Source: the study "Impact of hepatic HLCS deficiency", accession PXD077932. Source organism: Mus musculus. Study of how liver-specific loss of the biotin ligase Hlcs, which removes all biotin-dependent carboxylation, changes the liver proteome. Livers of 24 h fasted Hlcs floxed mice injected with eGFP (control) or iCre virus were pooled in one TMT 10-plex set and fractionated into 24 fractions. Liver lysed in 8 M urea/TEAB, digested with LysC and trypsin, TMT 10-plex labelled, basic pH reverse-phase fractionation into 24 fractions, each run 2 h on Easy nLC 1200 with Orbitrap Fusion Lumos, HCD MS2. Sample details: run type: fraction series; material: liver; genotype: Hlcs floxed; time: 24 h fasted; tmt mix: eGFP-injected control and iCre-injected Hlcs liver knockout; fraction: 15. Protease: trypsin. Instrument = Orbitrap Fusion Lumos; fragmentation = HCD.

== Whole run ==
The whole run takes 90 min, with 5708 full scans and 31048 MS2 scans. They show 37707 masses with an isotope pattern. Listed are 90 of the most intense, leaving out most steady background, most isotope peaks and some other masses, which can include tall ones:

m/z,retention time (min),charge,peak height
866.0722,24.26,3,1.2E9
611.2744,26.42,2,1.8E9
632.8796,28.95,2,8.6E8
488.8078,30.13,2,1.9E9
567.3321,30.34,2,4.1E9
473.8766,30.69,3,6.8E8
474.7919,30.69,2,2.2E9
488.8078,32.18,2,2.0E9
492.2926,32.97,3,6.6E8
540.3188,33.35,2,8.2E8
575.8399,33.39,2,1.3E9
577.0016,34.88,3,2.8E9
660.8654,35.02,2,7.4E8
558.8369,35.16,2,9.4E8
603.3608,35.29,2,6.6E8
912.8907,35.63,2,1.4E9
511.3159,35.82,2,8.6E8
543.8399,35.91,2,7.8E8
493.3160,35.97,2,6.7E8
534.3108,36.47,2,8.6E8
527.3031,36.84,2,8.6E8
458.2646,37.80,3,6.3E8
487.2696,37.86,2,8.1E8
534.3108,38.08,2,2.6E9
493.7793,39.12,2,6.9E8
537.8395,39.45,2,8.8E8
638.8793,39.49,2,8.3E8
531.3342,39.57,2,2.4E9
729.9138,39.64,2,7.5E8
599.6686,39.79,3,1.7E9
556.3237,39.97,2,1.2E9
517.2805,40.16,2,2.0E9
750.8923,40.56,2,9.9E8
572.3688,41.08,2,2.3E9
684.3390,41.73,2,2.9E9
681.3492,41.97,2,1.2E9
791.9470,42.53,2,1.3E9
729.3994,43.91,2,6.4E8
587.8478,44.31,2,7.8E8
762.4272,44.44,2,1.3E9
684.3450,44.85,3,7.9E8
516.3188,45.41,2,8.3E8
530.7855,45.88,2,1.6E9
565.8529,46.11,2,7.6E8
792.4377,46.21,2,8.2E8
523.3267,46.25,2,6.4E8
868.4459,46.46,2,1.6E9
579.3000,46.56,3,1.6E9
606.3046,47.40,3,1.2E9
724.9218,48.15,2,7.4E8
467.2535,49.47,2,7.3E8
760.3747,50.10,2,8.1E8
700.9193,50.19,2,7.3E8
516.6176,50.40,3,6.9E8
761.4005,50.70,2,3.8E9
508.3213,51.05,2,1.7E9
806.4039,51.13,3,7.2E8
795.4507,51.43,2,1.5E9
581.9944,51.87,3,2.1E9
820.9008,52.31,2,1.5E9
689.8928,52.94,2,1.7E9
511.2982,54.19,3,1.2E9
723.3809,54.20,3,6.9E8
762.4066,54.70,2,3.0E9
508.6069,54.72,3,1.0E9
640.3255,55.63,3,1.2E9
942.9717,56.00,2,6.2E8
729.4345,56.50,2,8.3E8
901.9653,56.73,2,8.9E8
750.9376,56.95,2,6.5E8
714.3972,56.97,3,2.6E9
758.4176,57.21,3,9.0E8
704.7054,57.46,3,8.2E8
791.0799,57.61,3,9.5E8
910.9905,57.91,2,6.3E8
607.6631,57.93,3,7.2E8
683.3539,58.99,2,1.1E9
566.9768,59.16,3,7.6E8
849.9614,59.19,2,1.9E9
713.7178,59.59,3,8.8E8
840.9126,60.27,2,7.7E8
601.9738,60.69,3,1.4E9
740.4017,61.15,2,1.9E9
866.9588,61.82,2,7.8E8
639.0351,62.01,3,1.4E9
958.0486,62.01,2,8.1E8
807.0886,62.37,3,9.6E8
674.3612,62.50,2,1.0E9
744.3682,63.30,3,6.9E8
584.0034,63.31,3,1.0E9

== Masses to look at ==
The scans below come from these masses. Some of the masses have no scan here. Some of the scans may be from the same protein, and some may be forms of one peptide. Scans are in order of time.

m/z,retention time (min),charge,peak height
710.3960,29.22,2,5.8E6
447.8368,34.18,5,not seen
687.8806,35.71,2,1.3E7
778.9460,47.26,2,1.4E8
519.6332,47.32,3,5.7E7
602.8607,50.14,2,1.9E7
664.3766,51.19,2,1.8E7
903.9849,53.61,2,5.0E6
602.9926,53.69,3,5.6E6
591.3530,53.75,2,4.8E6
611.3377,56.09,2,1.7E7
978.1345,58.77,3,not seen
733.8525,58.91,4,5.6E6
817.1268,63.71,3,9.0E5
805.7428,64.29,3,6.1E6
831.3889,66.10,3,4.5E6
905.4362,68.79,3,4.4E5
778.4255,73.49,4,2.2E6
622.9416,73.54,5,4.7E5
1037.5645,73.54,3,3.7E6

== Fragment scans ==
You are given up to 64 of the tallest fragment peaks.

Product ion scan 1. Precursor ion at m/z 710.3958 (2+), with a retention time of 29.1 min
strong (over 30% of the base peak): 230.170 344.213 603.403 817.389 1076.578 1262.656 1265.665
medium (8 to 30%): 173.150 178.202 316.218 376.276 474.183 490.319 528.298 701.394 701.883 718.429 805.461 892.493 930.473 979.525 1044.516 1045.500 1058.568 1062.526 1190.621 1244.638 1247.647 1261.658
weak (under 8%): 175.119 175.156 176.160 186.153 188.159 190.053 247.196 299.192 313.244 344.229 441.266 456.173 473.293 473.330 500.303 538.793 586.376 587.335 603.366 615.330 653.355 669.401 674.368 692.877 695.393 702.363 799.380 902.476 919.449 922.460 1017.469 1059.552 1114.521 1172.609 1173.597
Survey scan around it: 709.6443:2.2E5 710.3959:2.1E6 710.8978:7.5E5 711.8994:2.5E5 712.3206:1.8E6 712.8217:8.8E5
Labelled peaks:
m/z 230.170: cleaved tag
m/z 316.218: a1
m/z 344.213: b1
m/z 376.276: y1
m/z 441.266: b2
m/z 473.293: y2-NH3
m/z 474.183: PSSSD internal
m/z 490.319: y2
m/z 500.303: a3
m/z 528.298: b3
m/z 538.793: y8++
m/z 586.376: y3-NH3
m/z 587.335: a4
m/z 603.403: y3
m/z 615.330: b4
m/z 674.368: a5
m/z 701.394: precursor-H2O++
m/z 701.883: precursor-NH3++
m/z 702.363: b5
m/z 718.429: y4
m/z 799.380: b6-H2O
m/z 805.461: y5
m/z 817.389: b6
m/z 892.493: y6
m/z 902.476: a7
m/z 930.473: b7
m/z 979.525: y7
m/z 1044.516: b8
m/z 1058.568: y8-H2O
m/z 1059.552: y8-NH3
m/z 1076.578: y8
Best hit: (+229.16)-NPSSSDINK(+229.16)
ID confidence: 0.99
Source protein: Apolipoprotein B-100 (Apob, E9Q414)

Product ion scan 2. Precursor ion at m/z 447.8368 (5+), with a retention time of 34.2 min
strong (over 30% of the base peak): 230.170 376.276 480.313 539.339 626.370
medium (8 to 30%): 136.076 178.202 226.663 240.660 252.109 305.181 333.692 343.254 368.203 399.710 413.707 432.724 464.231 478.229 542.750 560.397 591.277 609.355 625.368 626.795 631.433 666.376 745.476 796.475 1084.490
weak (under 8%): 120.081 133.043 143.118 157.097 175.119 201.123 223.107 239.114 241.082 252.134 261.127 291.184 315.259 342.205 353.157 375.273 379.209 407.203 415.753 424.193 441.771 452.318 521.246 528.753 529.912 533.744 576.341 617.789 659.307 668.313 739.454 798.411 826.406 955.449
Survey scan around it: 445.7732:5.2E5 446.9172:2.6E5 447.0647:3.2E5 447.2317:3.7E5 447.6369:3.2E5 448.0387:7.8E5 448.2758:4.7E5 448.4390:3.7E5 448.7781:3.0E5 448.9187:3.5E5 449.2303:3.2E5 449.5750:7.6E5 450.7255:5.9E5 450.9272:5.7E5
Labelled peaks:
m/z 133.043: imm(C(cam))
m/z 230.170: cleaved tag
m/z 239.114: TH internal
m/z 240.660: b2++
m/z 252.109: HN internal
m/z 305.181: b3++
m/z 315.259: a1
m/z 333.692: b4++
m/z 343.254: b1
m/z 353.157: THN internal
m/z 376.276: y1
m/z 407.203: PATH internal
m/z 413.707: b5++
m/z 424.193: ATHN internal
m/z 441.771: y6++
m/z 452.318: a2
m/z 478.229: b6++
m/z 480.313: b2
m/z 521.246: PATHN internal
m/z 533.744: b7-H2O++
m/z 542.750: b7++
m/z 560.397: y3
m/z 576.341: y9++
m/z 591.277: b8++
m/z 609.355: b3
m/z 617.789: b9-H2O++
m/z 626.795: b9++
m/z 631.433: y4
m/z 666.376: b4
m/z 668.313: b10-H2O++
m/z 745.476: y5
m/z 798.411: a5
m/z 826.406: b5
m/z 955.449: b6
m/z 1084.490: b7
Best hit: (+229.16)-IHEGC(+57.02)EEPATHNALAK(+229.16)
ID confidence: 0.99
Source protein: Clathrin heavy chain 1 (Cltc, Q68FD5)

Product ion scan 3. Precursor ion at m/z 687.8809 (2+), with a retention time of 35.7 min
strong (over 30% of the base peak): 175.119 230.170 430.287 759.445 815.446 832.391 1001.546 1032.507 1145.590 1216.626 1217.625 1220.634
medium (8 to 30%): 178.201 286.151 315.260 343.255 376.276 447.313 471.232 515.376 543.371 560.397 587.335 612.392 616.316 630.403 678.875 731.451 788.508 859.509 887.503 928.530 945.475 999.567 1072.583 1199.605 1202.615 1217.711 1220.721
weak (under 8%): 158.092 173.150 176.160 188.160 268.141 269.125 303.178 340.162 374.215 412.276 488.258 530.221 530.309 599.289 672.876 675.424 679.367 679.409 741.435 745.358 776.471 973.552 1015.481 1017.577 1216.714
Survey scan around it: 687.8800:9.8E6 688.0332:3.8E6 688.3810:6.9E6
Labelled peaks:
m/z 158.092: y1-NH3
m/z 175.119: y1
m/z 230.170: cleaved tag
m/z 286.151: y2-NH3
m/z 303.178: y2
m/z 315.260: a1
m/z 343.255: b1
m/z 374.215: y3
m/z 412.276: b2-H2O
m/z 430.287: b2
m/z 471.232: y4-NH3
m/z 488.258: y4
m/z 515.376: a3
m/z 543.371: b3
m/z 599.289: y5-NH3
m/z 612.392: b4-H2O
m/z 616.316: y5
m/z 630.403: b4
m/z 678.875: precursor-H2O++
m/z 679.367: precursor-NH3++
m/z 731.451: a5
m/z 741.435: b5-H2O
m/z 745.358: y6
m/z 759.445: b5
m/z 832.391: y7
m/z 859.509: a6
m/z 887.503: b6
m/z 945.475: y8
m/z 973.552: a7
m/z 1001.546: b7
m/z 1015.481: y9-NH3
m/z 1032.507: y9
m/z 1072.583: b8
Best hit: (+229.16)-LSISEQNAQR
ID confidence: 0.99
Source protein: Apolipoprotein B-100 (Apob, E9Q414)

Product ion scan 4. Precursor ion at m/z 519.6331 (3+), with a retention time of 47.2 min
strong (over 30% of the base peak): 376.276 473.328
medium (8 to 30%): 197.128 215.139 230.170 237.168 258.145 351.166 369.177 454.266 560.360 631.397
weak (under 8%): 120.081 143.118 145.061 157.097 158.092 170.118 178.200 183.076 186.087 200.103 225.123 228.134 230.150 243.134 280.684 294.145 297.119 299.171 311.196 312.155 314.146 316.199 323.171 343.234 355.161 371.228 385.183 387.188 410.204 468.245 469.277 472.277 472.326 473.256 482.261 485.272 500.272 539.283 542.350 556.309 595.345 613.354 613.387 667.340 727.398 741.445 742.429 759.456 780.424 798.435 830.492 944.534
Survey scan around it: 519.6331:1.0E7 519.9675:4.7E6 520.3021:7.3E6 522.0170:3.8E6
Labelled peaks:
m/z 145.061: SG internal
m/z 158.092: NA-CO internal
m/z 186.087: NA internal
m/z 200.103: AQ internal
m/z 215.139: a2
m/z 225.123: b2-H2O
m/z 228.134: IN internal
m/z 230.170: cleaved tag
m/z 237.168: y2++
m/z 243.134: b2
m/z 258.145: ISG internal
m/z 280.684: y3++
m/z 299.171: INA internal
m/z 312.155: b3-H2O
m/z 314.146: NAQ internal
m/z 316.199: y4++
m/z 369.177: b4-H2O
m/z 371.228: y5-H2O++
m/z 376.276: y1
m/z 385.183: NAQA internal
m/z 387.188: b4
m/z 472.277: a5
m/z 473.328: y2
m/z 482.261: b5-H2O
m/z 500.272: b5
m/z 542.350: y3-H2O
m/z 560.360: y3
m/z 595.345: b6-H2O
m/z 613.354: b6
m/z 613.387: y4-H2O
m/z 631.397: y4
m/z 727.398: b7
m/z 741.445: y5-H2O
m/z 742.429: y5-NH3
m/z 759.456: y5
m/z 780.424: b8-H2O
m/z 798.435: b8
m/z 830.492: y6
m/z 944.534: y7
Best hit: EISGIINAQASPK(+229.16)
ID confidence: 0.99
Source protein: 11-beta-hydroxysteroid dehydrogenase 1 (Hsd11b1, P50172)

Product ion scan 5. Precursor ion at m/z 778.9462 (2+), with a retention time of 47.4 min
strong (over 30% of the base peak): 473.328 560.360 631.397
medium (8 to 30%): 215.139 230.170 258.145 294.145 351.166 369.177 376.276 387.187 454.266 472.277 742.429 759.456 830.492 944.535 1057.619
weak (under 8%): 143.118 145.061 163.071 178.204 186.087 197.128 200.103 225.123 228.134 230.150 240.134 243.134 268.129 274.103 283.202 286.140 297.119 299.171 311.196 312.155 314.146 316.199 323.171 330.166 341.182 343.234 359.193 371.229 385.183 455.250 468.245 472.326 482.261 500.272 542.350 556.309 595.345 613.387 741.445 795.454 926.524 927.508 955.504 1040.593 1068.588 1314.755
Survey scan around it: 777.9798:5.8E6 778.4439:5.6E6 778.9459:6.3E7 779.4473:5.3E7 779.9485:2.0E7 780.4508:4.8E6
The same neutral mass as scan 4, at another charge and at about the same time. Recurring here: scan 4's b5, y1, y2, y3, y4, y5, y6 and y7.
Labelled peaks:
m/z 145.061: SG internal
m/z 186.087: NA internal
m/z 200.103: AQ internal
m/z 215.139: a2
m/z 225.123: b2-H2O
m/z 228.134: IN internal
m/z 230.170: cleaved tag
m/z 240.134: ISG-H2O internal
m/z 243.134: b2
m/z 258.145: ISG internal
m/z 299.171: INA internal
m/z 312.155: b3-H2O
m/z 314.146: NAQ internal
m/z 330.166: b3
m/z 359.193: a4
m/z 369.177: b4-H2O
m/z 371.229: ISGI internal
m/z 376.276: y1
m/z 385.183: NAQA internal
m/z 387.187: b4
m/z 472.277: a5
m/z 473.328: y2
m/z 482.261: b5-H2O
m/z 500.272: b5
m/z 542.350: y3-H2O
m/z 560.360: y3
m/z 595.345: b6-H2O
m/z 613.387: y4-H2O
m/z 631.397: y4
m/z 741.445: y5-H2O
m/z 742.429: y5-NH3
m/z 759.456: y5
m/z 830.492: y6
m/z 926.524: y7-H2O
m/z 927.508: y7-NH3
m/z 944.535: y7
m/z 1040.593: y8-NH3
m/z 1057.619: y8
m/z 1314.755: y11
Best hit: EISGIINAQASPK(+229.16)
ID confidence: 0.99
Source protein: 11-beta-hydroxysteroid dehydrogenase 1 (Hsd11b1, P50172)

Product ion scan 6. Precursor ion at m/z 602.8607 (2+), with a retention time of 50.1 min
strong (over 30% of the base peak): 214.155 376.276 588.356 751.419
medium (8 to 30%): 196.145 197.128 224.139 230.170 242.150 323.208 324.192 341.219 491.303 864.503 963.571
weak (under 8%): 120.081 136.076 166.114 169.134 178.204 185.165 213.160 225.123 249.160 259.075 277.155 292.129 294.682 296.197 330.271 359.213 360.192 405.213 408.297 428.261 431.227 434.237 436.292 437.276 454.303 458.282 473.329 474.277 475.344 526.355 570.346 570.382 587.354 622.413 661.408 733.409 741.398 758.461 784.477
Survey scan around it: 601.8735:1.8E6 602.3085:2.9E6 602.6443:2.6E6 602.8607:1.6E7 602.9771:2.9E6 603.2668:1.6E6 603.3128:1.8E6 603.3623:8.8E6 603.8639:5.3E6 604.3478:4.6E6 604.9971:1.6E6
Labelled peaks:
m/z 136.076: imm(Y)
m/z 185.165: IV-CO internal
m/z 213.160: IV internal
m/z 214.155: a2
m/z 224.139: b2-H2O
m/z 225.123: b2-NH3
m/z 230.170: cleaved tag
m/z 242.150: b2
m/z 249.160: LY-CO internal
m/z 277.155: LY internal
m/z 323.208: b3-H2O
m/z 324.192: b3-NH3
m/z 341.219: b3
m/z 376.276: y1
m/z 436.292: b4-H2O
m/z 437.276: b4-NH3
m/z 454.303: b4
m/z 474.277: y2-NH3
m/z 491.303: y2
m/z 570.346: y3-H2O
m/z 588.356: y3
m/z 733.409: y4-H2O
m/z 751.419: y4
m/z 864.503: y5
m/z 963.571: y6
Best hit: QIVLYPDK(+229.16)
ID confidence: 0.99
Source protein: Apolipoprotein B-100 (Apob, E9Q414)

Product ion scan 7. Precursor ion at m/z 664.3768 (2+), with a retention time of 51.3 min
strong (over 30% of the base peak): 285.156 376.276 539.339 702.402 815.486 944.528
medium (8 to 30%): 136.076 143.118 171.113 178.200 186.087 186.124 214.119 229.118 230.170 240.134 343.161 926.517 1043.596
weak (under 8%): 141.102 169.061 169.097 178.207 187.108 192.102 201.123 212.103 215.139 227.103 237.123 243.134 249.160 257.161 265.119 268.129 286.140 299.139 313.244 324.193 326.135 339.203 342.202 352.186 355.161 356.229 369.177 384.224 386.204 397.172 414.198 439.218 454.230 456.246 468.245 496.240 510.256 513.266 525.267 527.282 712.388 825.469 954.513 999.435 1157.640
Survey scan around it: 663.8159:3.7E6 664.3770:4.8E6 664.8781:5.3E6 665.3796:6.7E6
Labelled peaks:
m/z 136.076: imm(Y)
m/z 143.118: a2
m/z 171.113: b2
m/z 186.087: AN internal
m/z 186.124: NV-CO internal
m/z 201.123: VE-CO internal
m/z 214.119: NV internal
m/z 215.139: EL-CO internal
m/z 229.118: VE internal
m/z 230.170: cleaved tag
m/z 243.134: EL internal
m/z 257.161: a3
m/z 268.129: b3-NH3
m/z 285.156: b3
m/z 324.193: VEL-H2O internal
m/z 342.202: VEL internal
m/z 343.161: NVE internal
m/z 356.229: a4
m/z 376.276: y1
m/z 384.224: b4
m/z 414.198: ANVE internal
m/z 456.246: NVEL internal
m/z 496.240: b5-NH3
m/z 513.266: b5
m/z 539.339: y2
m/z 702.402: y3
m/z 815.486: y4
m/z 926.517: y5-H2O
m/z 944.528: y5
m/z 1043.596: y6
m/z 1157.640: y7
Best hit: VANVELYYK(+229.16)
ID confidence: 0.99
Source protein: Clathrin heavy chain 1 (Cltc, Q68FD5)

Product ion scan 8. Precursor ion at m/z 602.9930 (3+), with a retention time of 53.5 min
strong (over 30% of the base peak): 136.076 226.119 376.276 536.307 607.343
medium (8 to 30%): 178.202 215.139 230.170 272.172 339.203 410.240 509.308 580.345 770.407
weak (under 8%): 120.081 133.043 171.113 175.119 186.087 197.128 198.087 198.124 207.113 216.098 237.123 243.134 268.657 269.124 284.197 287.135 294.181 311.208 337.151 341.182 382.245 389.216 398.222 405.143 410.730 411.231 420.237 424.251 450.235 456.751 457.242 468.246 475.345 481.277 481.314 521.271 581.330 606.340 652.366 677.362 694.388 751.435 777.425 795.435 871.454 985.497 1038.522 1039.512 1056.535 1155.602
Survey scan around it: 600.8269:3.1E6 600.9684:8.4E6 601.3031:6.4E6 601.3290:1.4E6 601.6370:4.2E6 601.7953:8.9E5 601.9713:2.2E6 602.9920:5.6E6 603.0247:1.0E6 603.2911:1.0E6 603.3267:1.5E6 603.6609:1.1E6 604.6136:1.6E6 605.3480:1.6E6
Labelled peaks:
m/z 133.043: imm(C(cam))
m/z 136.076: imm(Y)
m/z 171.113: AV internal
m/z 186.087: AN internal
m/z 198.087: NT-H2O internal
m/z 198.124: PQ-CO internal
m/z 215.139: a2
m/z 216.098: NT internal
m/z 226.119: PQ internal
m/z 230.170: cleaved tag
m/z 243.134: b2
m/z 268.657: y2++
m/z 269.124: ANT-H2O internal
m/z 284.197: IAV internal
m/z 287.135: ANT internal
m/z 339.203: PQI internal
m/z 376.276: y1
m/z 410.240: PQIA internal
m/z 450.235: b4-H2O
m/z 468.246: b4
m/z 509.308: PQIAV internal
m/z 536.307: y2
m/z 580.345: PQIAVA internal
m/z 581.330: b5
m/z 607.343: y3
m/z 652.366: b6
m/z 751.435: b7
m/z 770.407: y4
m/z 871.454: y5
m/z 985.497: y6
m/z 1038.522: y7-H2O
m/z 1039.512: y7-NH3
m/z 1056.535: y7
m/z 1155.602: y8
Best hit: LEPQIAVANTYAC(+57.02)K(+229.16)
ID confidence: 0.99
Source protein: Perilipin-2 (Plin2, P43883)

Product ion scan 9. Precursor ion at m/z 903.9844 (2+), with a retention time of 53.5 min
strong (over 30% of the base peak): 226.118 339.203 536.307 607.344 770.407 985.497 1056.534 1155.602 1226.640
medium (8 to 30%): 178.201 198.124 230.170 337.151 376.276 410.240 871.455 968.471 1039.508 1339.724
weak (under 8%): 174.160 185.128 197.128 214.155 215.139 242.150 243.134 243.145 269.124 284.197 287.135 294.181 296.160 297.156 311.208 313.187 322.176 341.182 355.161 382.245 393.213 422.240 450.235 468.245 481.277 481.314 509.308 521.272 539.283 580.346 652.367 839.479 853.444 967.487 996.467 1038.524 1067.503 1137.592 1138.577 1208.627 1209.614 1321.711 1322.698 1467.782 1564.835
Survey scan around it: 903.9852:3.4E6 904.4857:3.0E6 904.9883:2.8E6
Same neutral mass as scan 8, in a different charge state and at about the same time. Shared peaks include that scan's y1, y2, y3, y4, y5, y6, y7 and y8.
Labelled peaks:
m/z 185.128: IA internal
m/z 198.124: PQ-CO internal
m/z 214.155: QI-CO internal
m/z 215.139: a2
m/z 226.118: PQ internal
m/z 230.170: cleaved tag
m/z 242.150: QI internal
m/z 243.134: b2
m/z 269.124: ANT-H2O internal
m/z 284.197: IAV internal
m/z 287.135: ANT internal
m/z 313.187: QIA internal
m/z 322.176: b3-H2O
m/z 337.151: EPQ-H2O internal
m/z 339.203: PQI internal
m/z 355.161: EPQ internal
m/z 376.276: y1
m/z 410.240: PQIA internal
m/z 450.235: b4-H2O
m/z 468.245: b4
m/z 509.308: PQIAV internal
m/z 536.307: y2
m/z 580.346: PQIAVA internal
m/z 607.344: y3
m/z 652.367: b6
m/z 770.407: y4
m/z 853.444: y5-H2O
m/z 871.455: y5
m/z 967.487: y6-H2O
m/z 968.471: y6-NH3
m/z 985.497: y6
m/z 1038.524: y7-H2O
m/z 1039.508: y7-NH3
m/z 1056.534: y7
m/z 1137.592: y8-H2O
m/z 1138.577: y8-NH3
m/z 1155.602: y8
m/z 1208.627: y9-H2O
m/z 1209.614: y9-NH3
m/z 1226.640: y9
m/z 1321.711: y10-H2O
m/z 1322.698: y10-NH3
m/z 1339.724: y10
m/z 1467.782: y11
m/z 1564.835: y12
Best hit: LEPQIAVANTYAC(+57.02)K(+229.16)
ID confidence: 0.99
Source protein: Perilipin-2 (Plin2, P43883)

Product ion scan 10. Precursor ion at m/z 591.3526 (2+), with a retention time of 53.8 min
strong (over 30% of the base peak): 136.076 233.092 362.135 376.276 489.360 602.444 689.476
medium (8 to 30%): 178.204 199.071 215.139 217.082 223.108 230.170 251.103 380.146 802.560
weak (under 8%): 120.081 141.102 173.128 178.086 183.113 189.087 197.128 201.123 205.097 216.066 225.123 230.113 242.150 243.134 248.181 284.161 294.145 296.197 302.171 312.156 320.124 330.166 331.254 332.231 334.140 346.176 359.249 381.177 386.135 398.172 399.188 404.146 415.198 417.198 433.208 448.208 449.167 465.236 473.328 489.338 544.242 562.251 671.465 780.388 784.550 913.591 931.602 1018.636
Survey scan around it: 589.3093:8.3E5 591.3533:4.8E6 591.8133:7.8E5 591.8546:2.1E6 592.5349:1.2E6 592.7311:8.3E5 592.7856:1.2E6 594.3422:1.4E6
Labelled peaks:
m/z 136.076: imm(Y)
m/z 173.128: IS-CO internal
m/z 183.113: IS-H2O internal
m/z 189.087: SE-CO internal
m/z 199.071: SE-H2O internal
m/z 201.123: IS internal
m/z 215.139: EI-CO internal
m/z 217.082: SE internal
m/z 223.108: a2
m/z 225.123: EI-H2O internal
m/z 230.170: cleaved tag
m/z 233.092: b2-H2O
m/z 243.134: EI internal
m/z 251.103: b2
m/z 312.156: SEI-H2O internal
m/z 330.166: SEI internal
m/z 359.249: y1-NH3
m/z 362.135: b3-H2O
m/z 376.276: y1
m/z 380.146: b3
m/z 417.198: SEIS internal
m/z 489.360: y2
m/z 562.251: b5-H2O
m/z 602.444: y3
m/z 671.465: y4-H2O
m/z 689.476: y4
m/z 784.550: y5-H2O
m/z 802.560: y5
m/z 913.591: y6-H2O
m/z 931.602: y6
m/z 1018.636: y7
Best hit: YSEISIIK(+229.16)
ID confidence: 0.99
Source protein: Probable N-acetyltransferase family 8 member 5 (Nat8f5, Q9QXS8)

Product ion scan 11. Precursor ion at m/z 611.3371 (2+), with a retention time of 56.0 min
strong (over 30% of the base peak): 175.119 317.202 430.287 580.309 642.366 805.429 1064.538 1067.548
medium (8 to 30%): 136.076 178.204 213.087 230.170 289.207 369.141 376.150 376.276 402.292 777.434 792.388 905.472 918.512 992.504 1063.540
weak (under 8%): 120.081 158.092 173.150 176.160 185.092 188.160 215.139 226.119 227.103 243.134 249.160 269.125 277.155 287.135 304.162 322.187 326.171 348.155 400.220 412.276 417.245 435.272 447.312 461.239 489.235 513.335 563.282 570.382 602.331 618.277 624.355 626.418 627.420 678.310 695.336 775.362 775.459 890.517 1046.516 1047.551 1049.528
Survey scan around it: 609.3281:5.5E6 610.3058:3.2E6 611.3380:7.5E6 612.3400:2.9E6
Labelled peaks:
m/z 136.076: imm(Y)
m/z 158.092: y1-NH3
m/z 175.119: y1
m/z 185.092: PD-CO internal
m/z 213.087: PD internal
m/z 215.139: LE-CO internal
m/z 230.170: cleaved tag
m/z 243.134: LE internal
m/z 249.160: YL-CO internal
m/z 277.155: YL internal
m/z 287.135: y2-NH3
m/z 289.207: a1
m/z 304.162: y2
m/z 317.202: b1
m/z 326.171: LPD internal
m/z 376.150: PDY internal
m/z 400.220: y3-NH3
m/z 402.292: a2
m/z 412.276: b2-H2O
m/z 417.245: y3
m/z 430.287: b2
m/z 489.235: LPDY internal
m/z 563.282: y4-NH3
m/z 580.309: y4
m/z 602.331: precursor-H2O++
m/z 618.277: PDYLE internal
m/z 624.355: b4-H2O
m/z 642.366: b4
m/z 678.310: y5-NH3
m/z 695.336: y5
m/z 775.362: y6-NH3
m/z 777.434: a5
m/z 792.388: y6
m/z 805.429: b5
m/z 890.517: a6
m/z 905.472: y7
m/z 918.512: b6
m/z 1047.551: b7
Best hit: (+229.16)-SLPDYLER
ID confidence: 0.99
Source protein: Apolipoprotein B-100 (Apob, E9Q414)

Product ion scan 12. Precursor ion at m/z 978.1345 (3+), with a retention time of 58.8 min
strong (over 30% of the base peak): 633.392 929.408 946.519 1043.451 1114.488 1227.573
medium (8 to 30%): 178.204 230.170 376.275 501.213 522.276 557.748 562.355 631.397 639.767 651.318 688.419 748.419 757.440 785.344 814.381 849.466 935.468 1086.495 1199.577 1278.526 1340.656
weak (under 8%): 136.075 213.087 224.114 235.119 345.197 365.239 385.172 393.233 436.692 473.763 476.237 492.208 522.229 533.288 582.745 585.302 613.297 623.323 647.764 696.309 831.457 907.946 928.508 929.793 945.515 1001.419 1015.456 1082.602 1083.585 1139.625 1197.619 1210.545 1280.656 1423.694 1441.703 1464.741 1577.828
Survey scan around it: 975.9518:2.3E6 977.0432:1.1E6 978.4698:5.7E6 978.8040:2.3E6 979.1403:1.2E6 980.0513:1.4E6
Labelled peaks:
m/z 136.075: imm(Y)
m/z 230.170: cleaved tag
m/z 235.119: HP internal
m/z 365.239: a1
m/z 376.275: y1
m/z 385.172: PTDA internal
m/z 393.233: b1
m/z 473.763: y6++
m/z 522.276: b2
m/z 533.288: y7-H2O++
m/z 562.355: y2
m/z 623.323: a3
m/z 633.392: y3
m/z 651.318: b3
m/z 748.419: y4
m/z 814.381: b4
m/z 831.457: y5-H2O
m/z 849.466: y5
m/z 928.508: y6-H2O
m/z 929.408: b5
m/z 946.519: y6
m/z 1015.456: a6
m/z 1043.451: b6
m/z 1083.585: y7
m/z 1086.495: a7
m/z 1114.488: b7
m/z 1197.619: y8
m/z 1199.577: a8
m/z 1210.545: b8-NH3
m/z 1227.573: b8
m/z 1280.656: y9-CH4SO
m/z 1340.656: b9
m/z 1423.694: b10-H2O
m/z 1441.703: b10
Best hit: (+229.16)-YEEYDNAIITM(+15.99)M(+15.99)NHPTDAWK(+229.16)
ID confidence: 0.99
Source protein: Clathrin heavy chain 1 (Cltc, Q68FD5)

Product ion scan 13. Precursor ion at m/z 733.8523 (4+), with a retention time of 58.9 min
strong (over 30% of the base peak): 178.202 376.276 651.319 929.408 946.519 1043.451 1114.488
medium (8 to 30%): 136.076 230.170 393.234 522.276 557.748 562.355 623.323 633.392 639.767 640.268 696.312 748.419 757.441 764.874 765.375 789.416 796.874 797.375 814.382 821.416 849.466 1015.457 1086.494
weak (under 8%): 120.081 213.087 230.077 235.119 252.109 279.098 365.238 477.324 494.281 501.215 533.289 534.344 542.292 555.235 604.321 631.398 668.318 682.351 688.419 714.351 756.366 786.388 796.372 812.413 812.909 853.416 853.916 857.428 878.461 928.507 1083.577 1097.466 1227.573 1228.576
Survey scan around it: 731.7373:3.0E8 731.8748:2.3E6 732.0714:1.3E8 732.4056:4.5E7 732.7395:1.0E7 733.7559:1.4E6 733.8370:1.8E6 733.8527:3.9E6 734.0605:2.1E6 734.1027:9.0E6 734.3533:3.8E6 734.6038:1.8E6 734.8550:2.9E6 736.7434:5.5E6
Same neutral mass as scan 12, at another charge and at about the same time. Shared peaks include scan 12's b8, y1, y2, y3, y4, y5, y6 and y7.
Labelled peaks:
m/z 136.076: imm(Y)
m/z 230.077: DN internal
m/z 230.170: cleaved tag
m/z 235.119: HP internal
m/z 252.109: NH internal
m/z 279.098: YD internal
m/z 365.238: a1
m/z 376.276: y1
m/z 393.234: b1
m/z 494.281: a2
m/z 522.276: b2
m/z 533.289: y7-H2O++
m/z 542.292: y7++
m/z 562.355: y2
m/z 623.323: a3
m/z 633.392: y3
m/z 651.319: b3
m/z 748.419: y4
m/z 764.874: y11-CH4SO++
m/z 765.375: y11-CH4SO++ iso1
m/z 786.388: a4
m/z 796.372: b4-H2O
m/z 796.874: y11++
m/z 797.375: y11++ iso1
m/z 814.382: b4
m/z 821.416: y12-CH4SO++
m/z 849.466: y5
m/z 853.416: y12++
m/z 928.507: y6-H2O
m/z 929.408: b5
m/z 946.519: y6
m/z 1015.457: a6
m/z 1043.451: b6
m/z 1083.577: y7
m/z 1086.494: a7
m/z 1097.466: b7-NH3
m/z 1114.488: b7
m/z 1227.573: b8
m/z 1228.576: b8 iso1
Best hit: (+229.16)-YEEYDNAIITM(+15.99)M(+15.99)NHPTDAWK(+229.16)
ID confidence: 0.99
Source protein: Clathrin heavy chain 1 (Cltc, Q68FD5)

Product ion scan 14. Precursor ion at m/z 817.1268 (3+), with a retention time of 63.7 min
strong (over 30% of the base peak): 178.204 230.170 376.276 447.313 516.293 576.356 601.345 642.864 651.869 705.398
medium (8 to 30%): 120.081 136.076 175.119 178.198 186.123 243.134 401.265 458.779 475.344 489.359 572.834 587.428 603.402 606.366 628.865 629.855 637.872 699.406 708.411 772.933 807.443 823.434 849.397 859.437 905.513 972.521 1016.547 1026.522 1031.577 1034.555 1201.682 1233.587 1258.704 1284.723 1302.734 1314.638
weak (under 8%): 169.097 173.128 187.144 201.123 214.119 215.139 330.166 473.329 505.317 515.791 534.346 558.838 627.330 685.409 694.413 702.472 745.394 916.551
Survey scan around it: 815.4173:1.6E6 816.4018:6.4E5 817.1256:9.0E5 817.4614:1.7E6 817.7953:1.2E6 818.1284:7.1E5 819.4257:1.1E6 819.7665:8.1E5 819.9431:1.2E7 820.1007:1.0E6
Labelled peaks:
m/z 173.128: SL-CO internal
m/z 187.144: TI-CO internal
m/z 201.123: SL internal
m/z 215.139: TI internal
m/z 230.170: cleaved tag
m/z 243.134: IE internal
m/z 330.166: IES internal
m/z 376.276: y1
m/z 401.265: b3++
m/z 447.313: y2
m/z 458.779: b4++
m/z 516.293: b5++
m/z 572.834: b6++
m/z 576.356: y3
m/z 587.428: b1
m/z 601.345: b7++
m/z 642.864: b8-H2O++
m/z 651.869: b8++
m/z 699.406: b9-H2O++
m/z 705.398: y4
m/z 708.411: b9++
m/z 772.933: b10++
m/z 807.443: b11-H2O++
m/z 905.513: y6
m/z 916.551: b4
m/z 1016.547: y7-H2O
m/z 1031.577: b5
m/z 1034.555: y7
m/z 1201.682: b7
m/z 1284.723: b8-H2O
m/z 1302.734: b8
Best hit: (+229.16)-K(+229.16)VDDDLGTIESLEEAK(+229.16)
ID confidence: 0.99
Source protein: Myosin-10 (Myh10, Q61879)

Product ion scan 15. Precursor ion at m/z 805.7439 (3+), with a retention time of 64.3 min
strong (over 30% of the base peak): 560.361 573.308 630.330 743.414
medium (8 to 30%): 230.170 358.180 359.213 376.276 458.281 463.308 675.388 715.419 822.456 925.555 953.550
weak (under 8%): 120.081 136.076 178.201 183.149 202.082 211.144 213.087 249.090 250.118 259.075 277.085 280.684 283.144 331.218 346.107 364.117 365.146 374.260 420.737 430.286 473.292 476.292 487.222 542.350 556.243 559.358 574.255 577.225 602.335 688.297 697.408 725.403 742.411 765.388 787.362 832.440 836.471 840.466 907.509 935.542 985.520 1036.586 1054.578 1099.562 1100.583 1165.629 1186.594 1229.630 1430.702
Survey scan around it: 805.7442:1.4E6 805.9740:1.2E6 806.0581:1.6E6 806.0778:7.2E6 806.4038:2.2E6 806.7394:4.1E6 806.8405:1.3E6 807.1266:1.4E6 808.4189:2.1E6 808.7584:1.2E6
Labelled peaks:
m/z 120.081: imm(F)
m/z 136.076: imm(Y)
m/z 183.149: LP-CO internal
m/z 202.082: SN internal
m/z 211.144: LP internal
m/z 213.087: DP internal
m/z 230.170: cleaved tag
m/z 249.090: M(+15.99)E-CO internal
m/z 259.075: M(+15.99)E-H2O internal
m/z 277.085: M(+15.99)E internal
m/z 280.684: y3++
m/z 331.218: a1
m/z 346.107: M(+15.99)ES-H2O internal
m/z 358.180: PIM(+15.99) internal
m/z 359.213: b1
m/z 364.117: M(+15.99)ES internal
m/z 365.146: SNY internal
m/z 376.276: y1
m/z 430.286: a2
m/z 458.281: b2
m/z 463.308: y2
m/z 487.222: PIM(+15.99)E internal
m/z 542.350: y3-H2O
m/z 560.361: y3
m/z 573.308: b3
m/z 574.255: PIM(+15.99)ES internal
m/z 602.335: a4
m/z 630.330: b4
m/z 675.388: y4
m/z 688.297: PIM(+15.99)ESN internal
m/z 715.419: a5
m/z 725.403: b5-H2O
m/z 743.414: b5
m/z 822.456: y5
m/z 840.466: b6
m/z 925.555: a7
m/z 935.542: b7-H2O
m/z 953.550: b7
m/z 985.520: y6
m/z 1036.586: b8-CH4SO
m/z 1099.562: y7
m/z 1100.583: b8
m/z 1165.629: b9-CH4SO
m/z 1186.594: y8
m/z 1229.630: b9
m/z 1430.702: b11
Best hit: (+229.16)-EVN(+0.98)GLPIM(+15.99)ESNYFDPSK(+229.16)
ID confidence: 0.99
Source protein: NADH dehydrogenase [ubiquinone] 1 beta subcomplex subunit 11, mitochondrial (Ndufb11, O09111)

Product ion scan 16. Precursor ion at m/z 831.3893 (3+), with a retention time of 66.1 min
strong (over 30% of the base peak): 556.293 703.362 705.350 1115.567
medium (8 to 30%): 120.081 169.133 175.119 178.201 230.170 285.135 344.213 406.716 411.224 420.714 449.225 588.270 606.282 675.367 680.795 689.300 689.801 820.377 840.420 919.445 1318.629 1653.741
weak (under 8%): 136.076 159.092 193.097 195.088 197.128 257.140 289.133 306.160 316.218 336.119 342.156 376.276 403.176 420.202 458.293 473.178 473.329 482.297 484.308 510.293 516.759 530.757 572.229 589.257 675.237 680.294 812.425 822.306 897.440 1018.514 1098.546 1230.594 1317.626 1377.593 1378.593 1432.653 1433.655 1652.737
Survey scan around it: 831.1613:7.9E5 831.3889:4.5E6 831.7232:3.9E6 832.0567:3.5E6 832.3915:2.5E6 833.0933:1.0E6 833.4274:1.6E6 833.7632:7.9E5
Labelled peaks:
m/z 120.081: imm(F)
m/z 136.076: imm(Y)
m/z 159.092: imm(W)
m/z 169.133: PV-CO internal
m/z 175.119: y1
m/z 195.088: HG internal
m/z 197.128: PV internal
m/z 230.170: cleaved tag
m/z 257.140: FH-CO internal
m/z 285.135: FH internal
m/z 289.133: y2-NH3
m/z 306.160: y2
m/z 316.218: a1
m/z 336.119: GYD internal
m/z 342.156: FHG internal
m/z 344.213: b1
m/z 403.176: y3-NH3
m/z 411.224: DPVV internal
m/z 420.202: y3
m/z 420.714: b5++
m/z 449.225: b6++
m/z 473.178: HGYD internal
m/z 510.293: PVVDV internal
m/z 530.757: b7++
m/z 556.293: b3
m/z 588.270: b8++
m/z 589.257: y4-NH3
m/z 606.282: y4
m/z 675.367: a4
m/z 680.294: b10-H2O++
m/z 680.795: b10-H2O++ iso1
m/z 689.300: b10++
m/z 689.801: b10++ iso1
m/z 703.362: b4
m/z 705.350: y5
m/z 812.425: a5
m/z 820.377: y6
m/z 840.420: b5
m/z 897.440: b6
m/z 919.445: y7
m/z 1018.514: y8
m/z 1098.546: y9-NH3
m/z 1115.567: y9
m/z 1230.594: y10
m/z 1317.626: y11
m/z 1377.593: b10
m/z 1378.593: b10 iso1
m/z 1432.653: y12
m/z 1433.655: y12 iso1
m/z 1652.737: y14
Best hit: (+229.16)-NPDFHGYDSDPVVDVWNMR
ID confidence: 0.99
Source protein: NADH dehydrogenase [ubiquinone] 1 beta subcomplex subunit 11, mitochondrial (Ndufb11, O09111)

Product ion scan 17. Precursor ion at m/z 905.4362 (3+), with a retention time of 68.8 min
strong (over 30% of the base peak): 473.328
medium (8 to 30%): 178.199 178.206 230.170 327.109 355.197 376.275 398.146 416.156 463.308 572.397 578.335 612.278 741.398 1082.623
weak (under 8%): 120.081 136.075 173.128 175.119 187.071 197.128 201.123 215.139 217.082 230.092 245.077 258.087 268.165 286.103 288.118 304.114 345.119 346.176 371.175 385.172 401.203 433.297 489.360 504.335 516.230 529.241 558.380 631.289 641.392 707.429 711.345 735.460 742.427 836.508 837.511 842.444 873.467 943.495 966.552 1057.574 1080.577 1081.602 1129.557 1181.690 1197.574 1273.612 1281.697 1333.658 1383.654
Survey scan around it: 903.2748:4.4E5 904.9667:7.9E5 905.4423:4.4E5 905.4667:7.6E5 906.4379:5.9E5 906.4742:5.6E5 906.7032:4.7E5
Labelled peaks:
m/z 120.081: imm(F)
m/z 136.075: imm(Y)
m/z 217.082: b2
m/z 230.170: cleaved tag
m/z 286.103: b3-H2O
m/z 288.118: GET internal
m/z 304.114: b3
m/z 376.275: y1
m/z 385.172: b4-H2O
m/z 401.203: DSVV internal
m/z 463.308: y2
m/z 578.335: y3
m/z 741.398: y4
m/z 842.444: y5
m/z 943.495: y6
m/z 1129.557: y8
m/z 1197.574: y20-NH3++
m/z 1273.612: y10
m/z 1383.654: y11-H2O
Best hit: TDSVVDLFSYSVQGSGETTYDSK(+229.16)
ID confidence: 0.90
Source protein: Apolipoprotein B-100 (Apob, E9Q414)

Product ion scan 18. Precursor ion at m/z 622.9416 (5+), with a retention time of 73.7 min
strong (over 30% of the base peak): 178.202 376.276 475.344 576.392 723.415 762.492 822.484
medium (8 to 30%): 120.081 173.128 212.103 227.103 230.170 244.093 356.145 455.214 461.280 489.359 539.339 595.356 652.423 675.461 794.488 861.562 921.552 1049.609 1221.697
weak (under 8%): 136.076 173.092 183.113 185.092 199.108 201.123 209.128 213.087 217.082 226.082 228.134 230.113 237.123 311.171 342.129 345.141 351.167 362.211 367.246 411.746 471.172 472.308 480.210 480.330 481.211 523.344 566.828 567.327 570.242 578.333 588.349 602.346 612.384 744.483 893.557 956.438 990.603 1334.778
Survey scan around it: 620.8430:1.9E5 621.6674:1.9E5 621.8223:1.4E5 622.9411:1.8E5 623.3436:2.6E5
Labelled peaks:
m/z 173.092: TA internal
m/z 173.128: LS-CO internal
m/z 183.113: LS-H2O internal
m/z 185.092: DP-CO internal
m/z 199.108: PE-CO internal
m/z 201.123: LS internal
m/z 212.103: QT-H2O internal
m/z 213.087: DP internal
m/z 217.082: SE internal
m/z 227.103: PE internal
m/z 228.134: QV internal
m/z 230.113: QT internal
m/z 230.170: cleaved tag
m/z 244.093: DQ internal
m/z 342.129: DPE internal
m/z 345.141: TQD internal
m/z 356.145: PEE internal
m/z 362.211: b6++
m/z 367.246: b3
m/z 376.276: y1
m/z 411.746: b7++
m/z 455.214: PEEV internal
m/z 461.280: b8++
m/z 471.172: DPEE internal
m/z 475.344: y2
m/z 480.330: b4
m/z 566.828: b10-H2O++
m/z 567.327: b10-H2O++ iso1
m/z 576.392: y3
m/z 578.333: b5-NH3
m/z 595.356: b5
m/z 602.346: b11-H2O++
m/z 675.461: y4
m/z 723.415: b6
m/z 744.483: y5-H2O
m/z 762.492: y5
m/z 794.488: a7
m/z 822.484: b7
m/z 861.562: y6
m/z 893.557: a8
m/z 921.552: b8
m/z 990.603: y7
m/z 1049.609: b9
m/z 1221.697: b11
m/z 1334.778: b12
Best hit: RPLIDQVVQTALSETQDPEEVSVTVK(+229.16)
ID confidence: 0.99
Source protein: Clathrin heavy chain 1 (Cltc, Q68FD5)

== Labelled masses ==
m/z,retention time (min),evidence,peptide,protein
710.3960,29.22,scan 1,(+229.16)-NPSSSDINK(+229.16),Apob
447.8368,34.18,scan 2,(+229.16)-IHEGC(+57.02)EEPATHNALAK(+229.16),Cltc
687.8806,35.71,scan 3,(+229.16)-LSISEQNAQR,Apob
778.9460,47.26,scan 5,EISGIINAQASPK(+229.16),Hsd11b1
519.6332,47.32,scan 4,EISGIINAQASPK(+229.16),Hsd11b1
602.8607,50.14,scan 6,QIVLYPDK(+229.16),Apob
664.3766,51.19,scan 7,VANVELYYK(+229.16),Cltc
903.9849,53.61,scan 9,LEPQIAVANTYAC(+57.02)K(+229.16),Plin2
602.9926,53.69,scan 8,LEPQIAVANTYAC(+57.02)K(+229.16),Plin2
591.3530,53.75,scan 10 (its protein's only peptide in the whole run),YSEISIIK(+229.16),Nat8f5 (rests on one peptide)
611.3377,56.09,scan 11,(+229.16)-SLPDYLER,Apob
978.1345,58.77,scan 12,(+229.16)-YEEYDNAIITM(+15.99)M(+15.99)NHPTDAWK(+229.16),Cltc
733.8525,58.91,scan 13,(+229.16)-YEEYDNAIITM(+15.99)M(+15.99)NHPTDAWK(+229.16),Cltc
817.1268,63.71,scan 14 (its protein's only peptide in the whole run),(+229.16)-K(+229.16)VDDDLGTIESLEEAK(+229.16),Myh10 (rests on one peptide)
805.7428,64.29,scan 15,(+229.16)-EVN(+0.98)GLPIM(+15.99)ESNYFDPSK(+229.16),Ndufb11
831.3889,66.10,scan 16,(+229.16)-NPDFHGYDSDPVVDVWNMR,Ndufb11
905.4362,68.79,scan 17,TDSVVDLFSYSVQGSGETTYDSK(+229.16),Apob
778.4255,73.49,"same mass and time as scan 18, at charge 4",RPLIDQVVQTALSETQDPEEVSVTVK(+229.16),Cltc
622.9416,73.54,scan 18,RPLIDQVVQTALSETQDPEEVSVTVK(+229.16),Cltc
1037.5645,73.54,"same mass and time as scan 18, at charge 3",RPLIDQVVQTALSETQDPEEVSVTVK(+229.16),Cltc

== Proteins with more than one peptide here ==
- Scans 1, 3, 6, 11 and 17: 5 peptides of Apolipoprotein B-100 (Apob, E9Q414). These scans cover residues 140-147, 335-344, 568-576, 1393-1415 and 2075-2082 of its 4505 residues.
- Scans 2, 7, 12, 13 and 18: 4 peptides of Clathrin heavy chain 1 (Cltc, Q68FD5). These scans cover residues 866-881, 968-993, 1368-1387 and 1398-1406 of its 1675 residues.
- Scans 15 and 16: 2 peptides of NADH dehydrogenase [ubiquinone] 1 beta subcomplex subunit 11, mitochondrial (Ndufb11, O09111). These scans cover residues 68-86 and 128-144 of its 151 residues.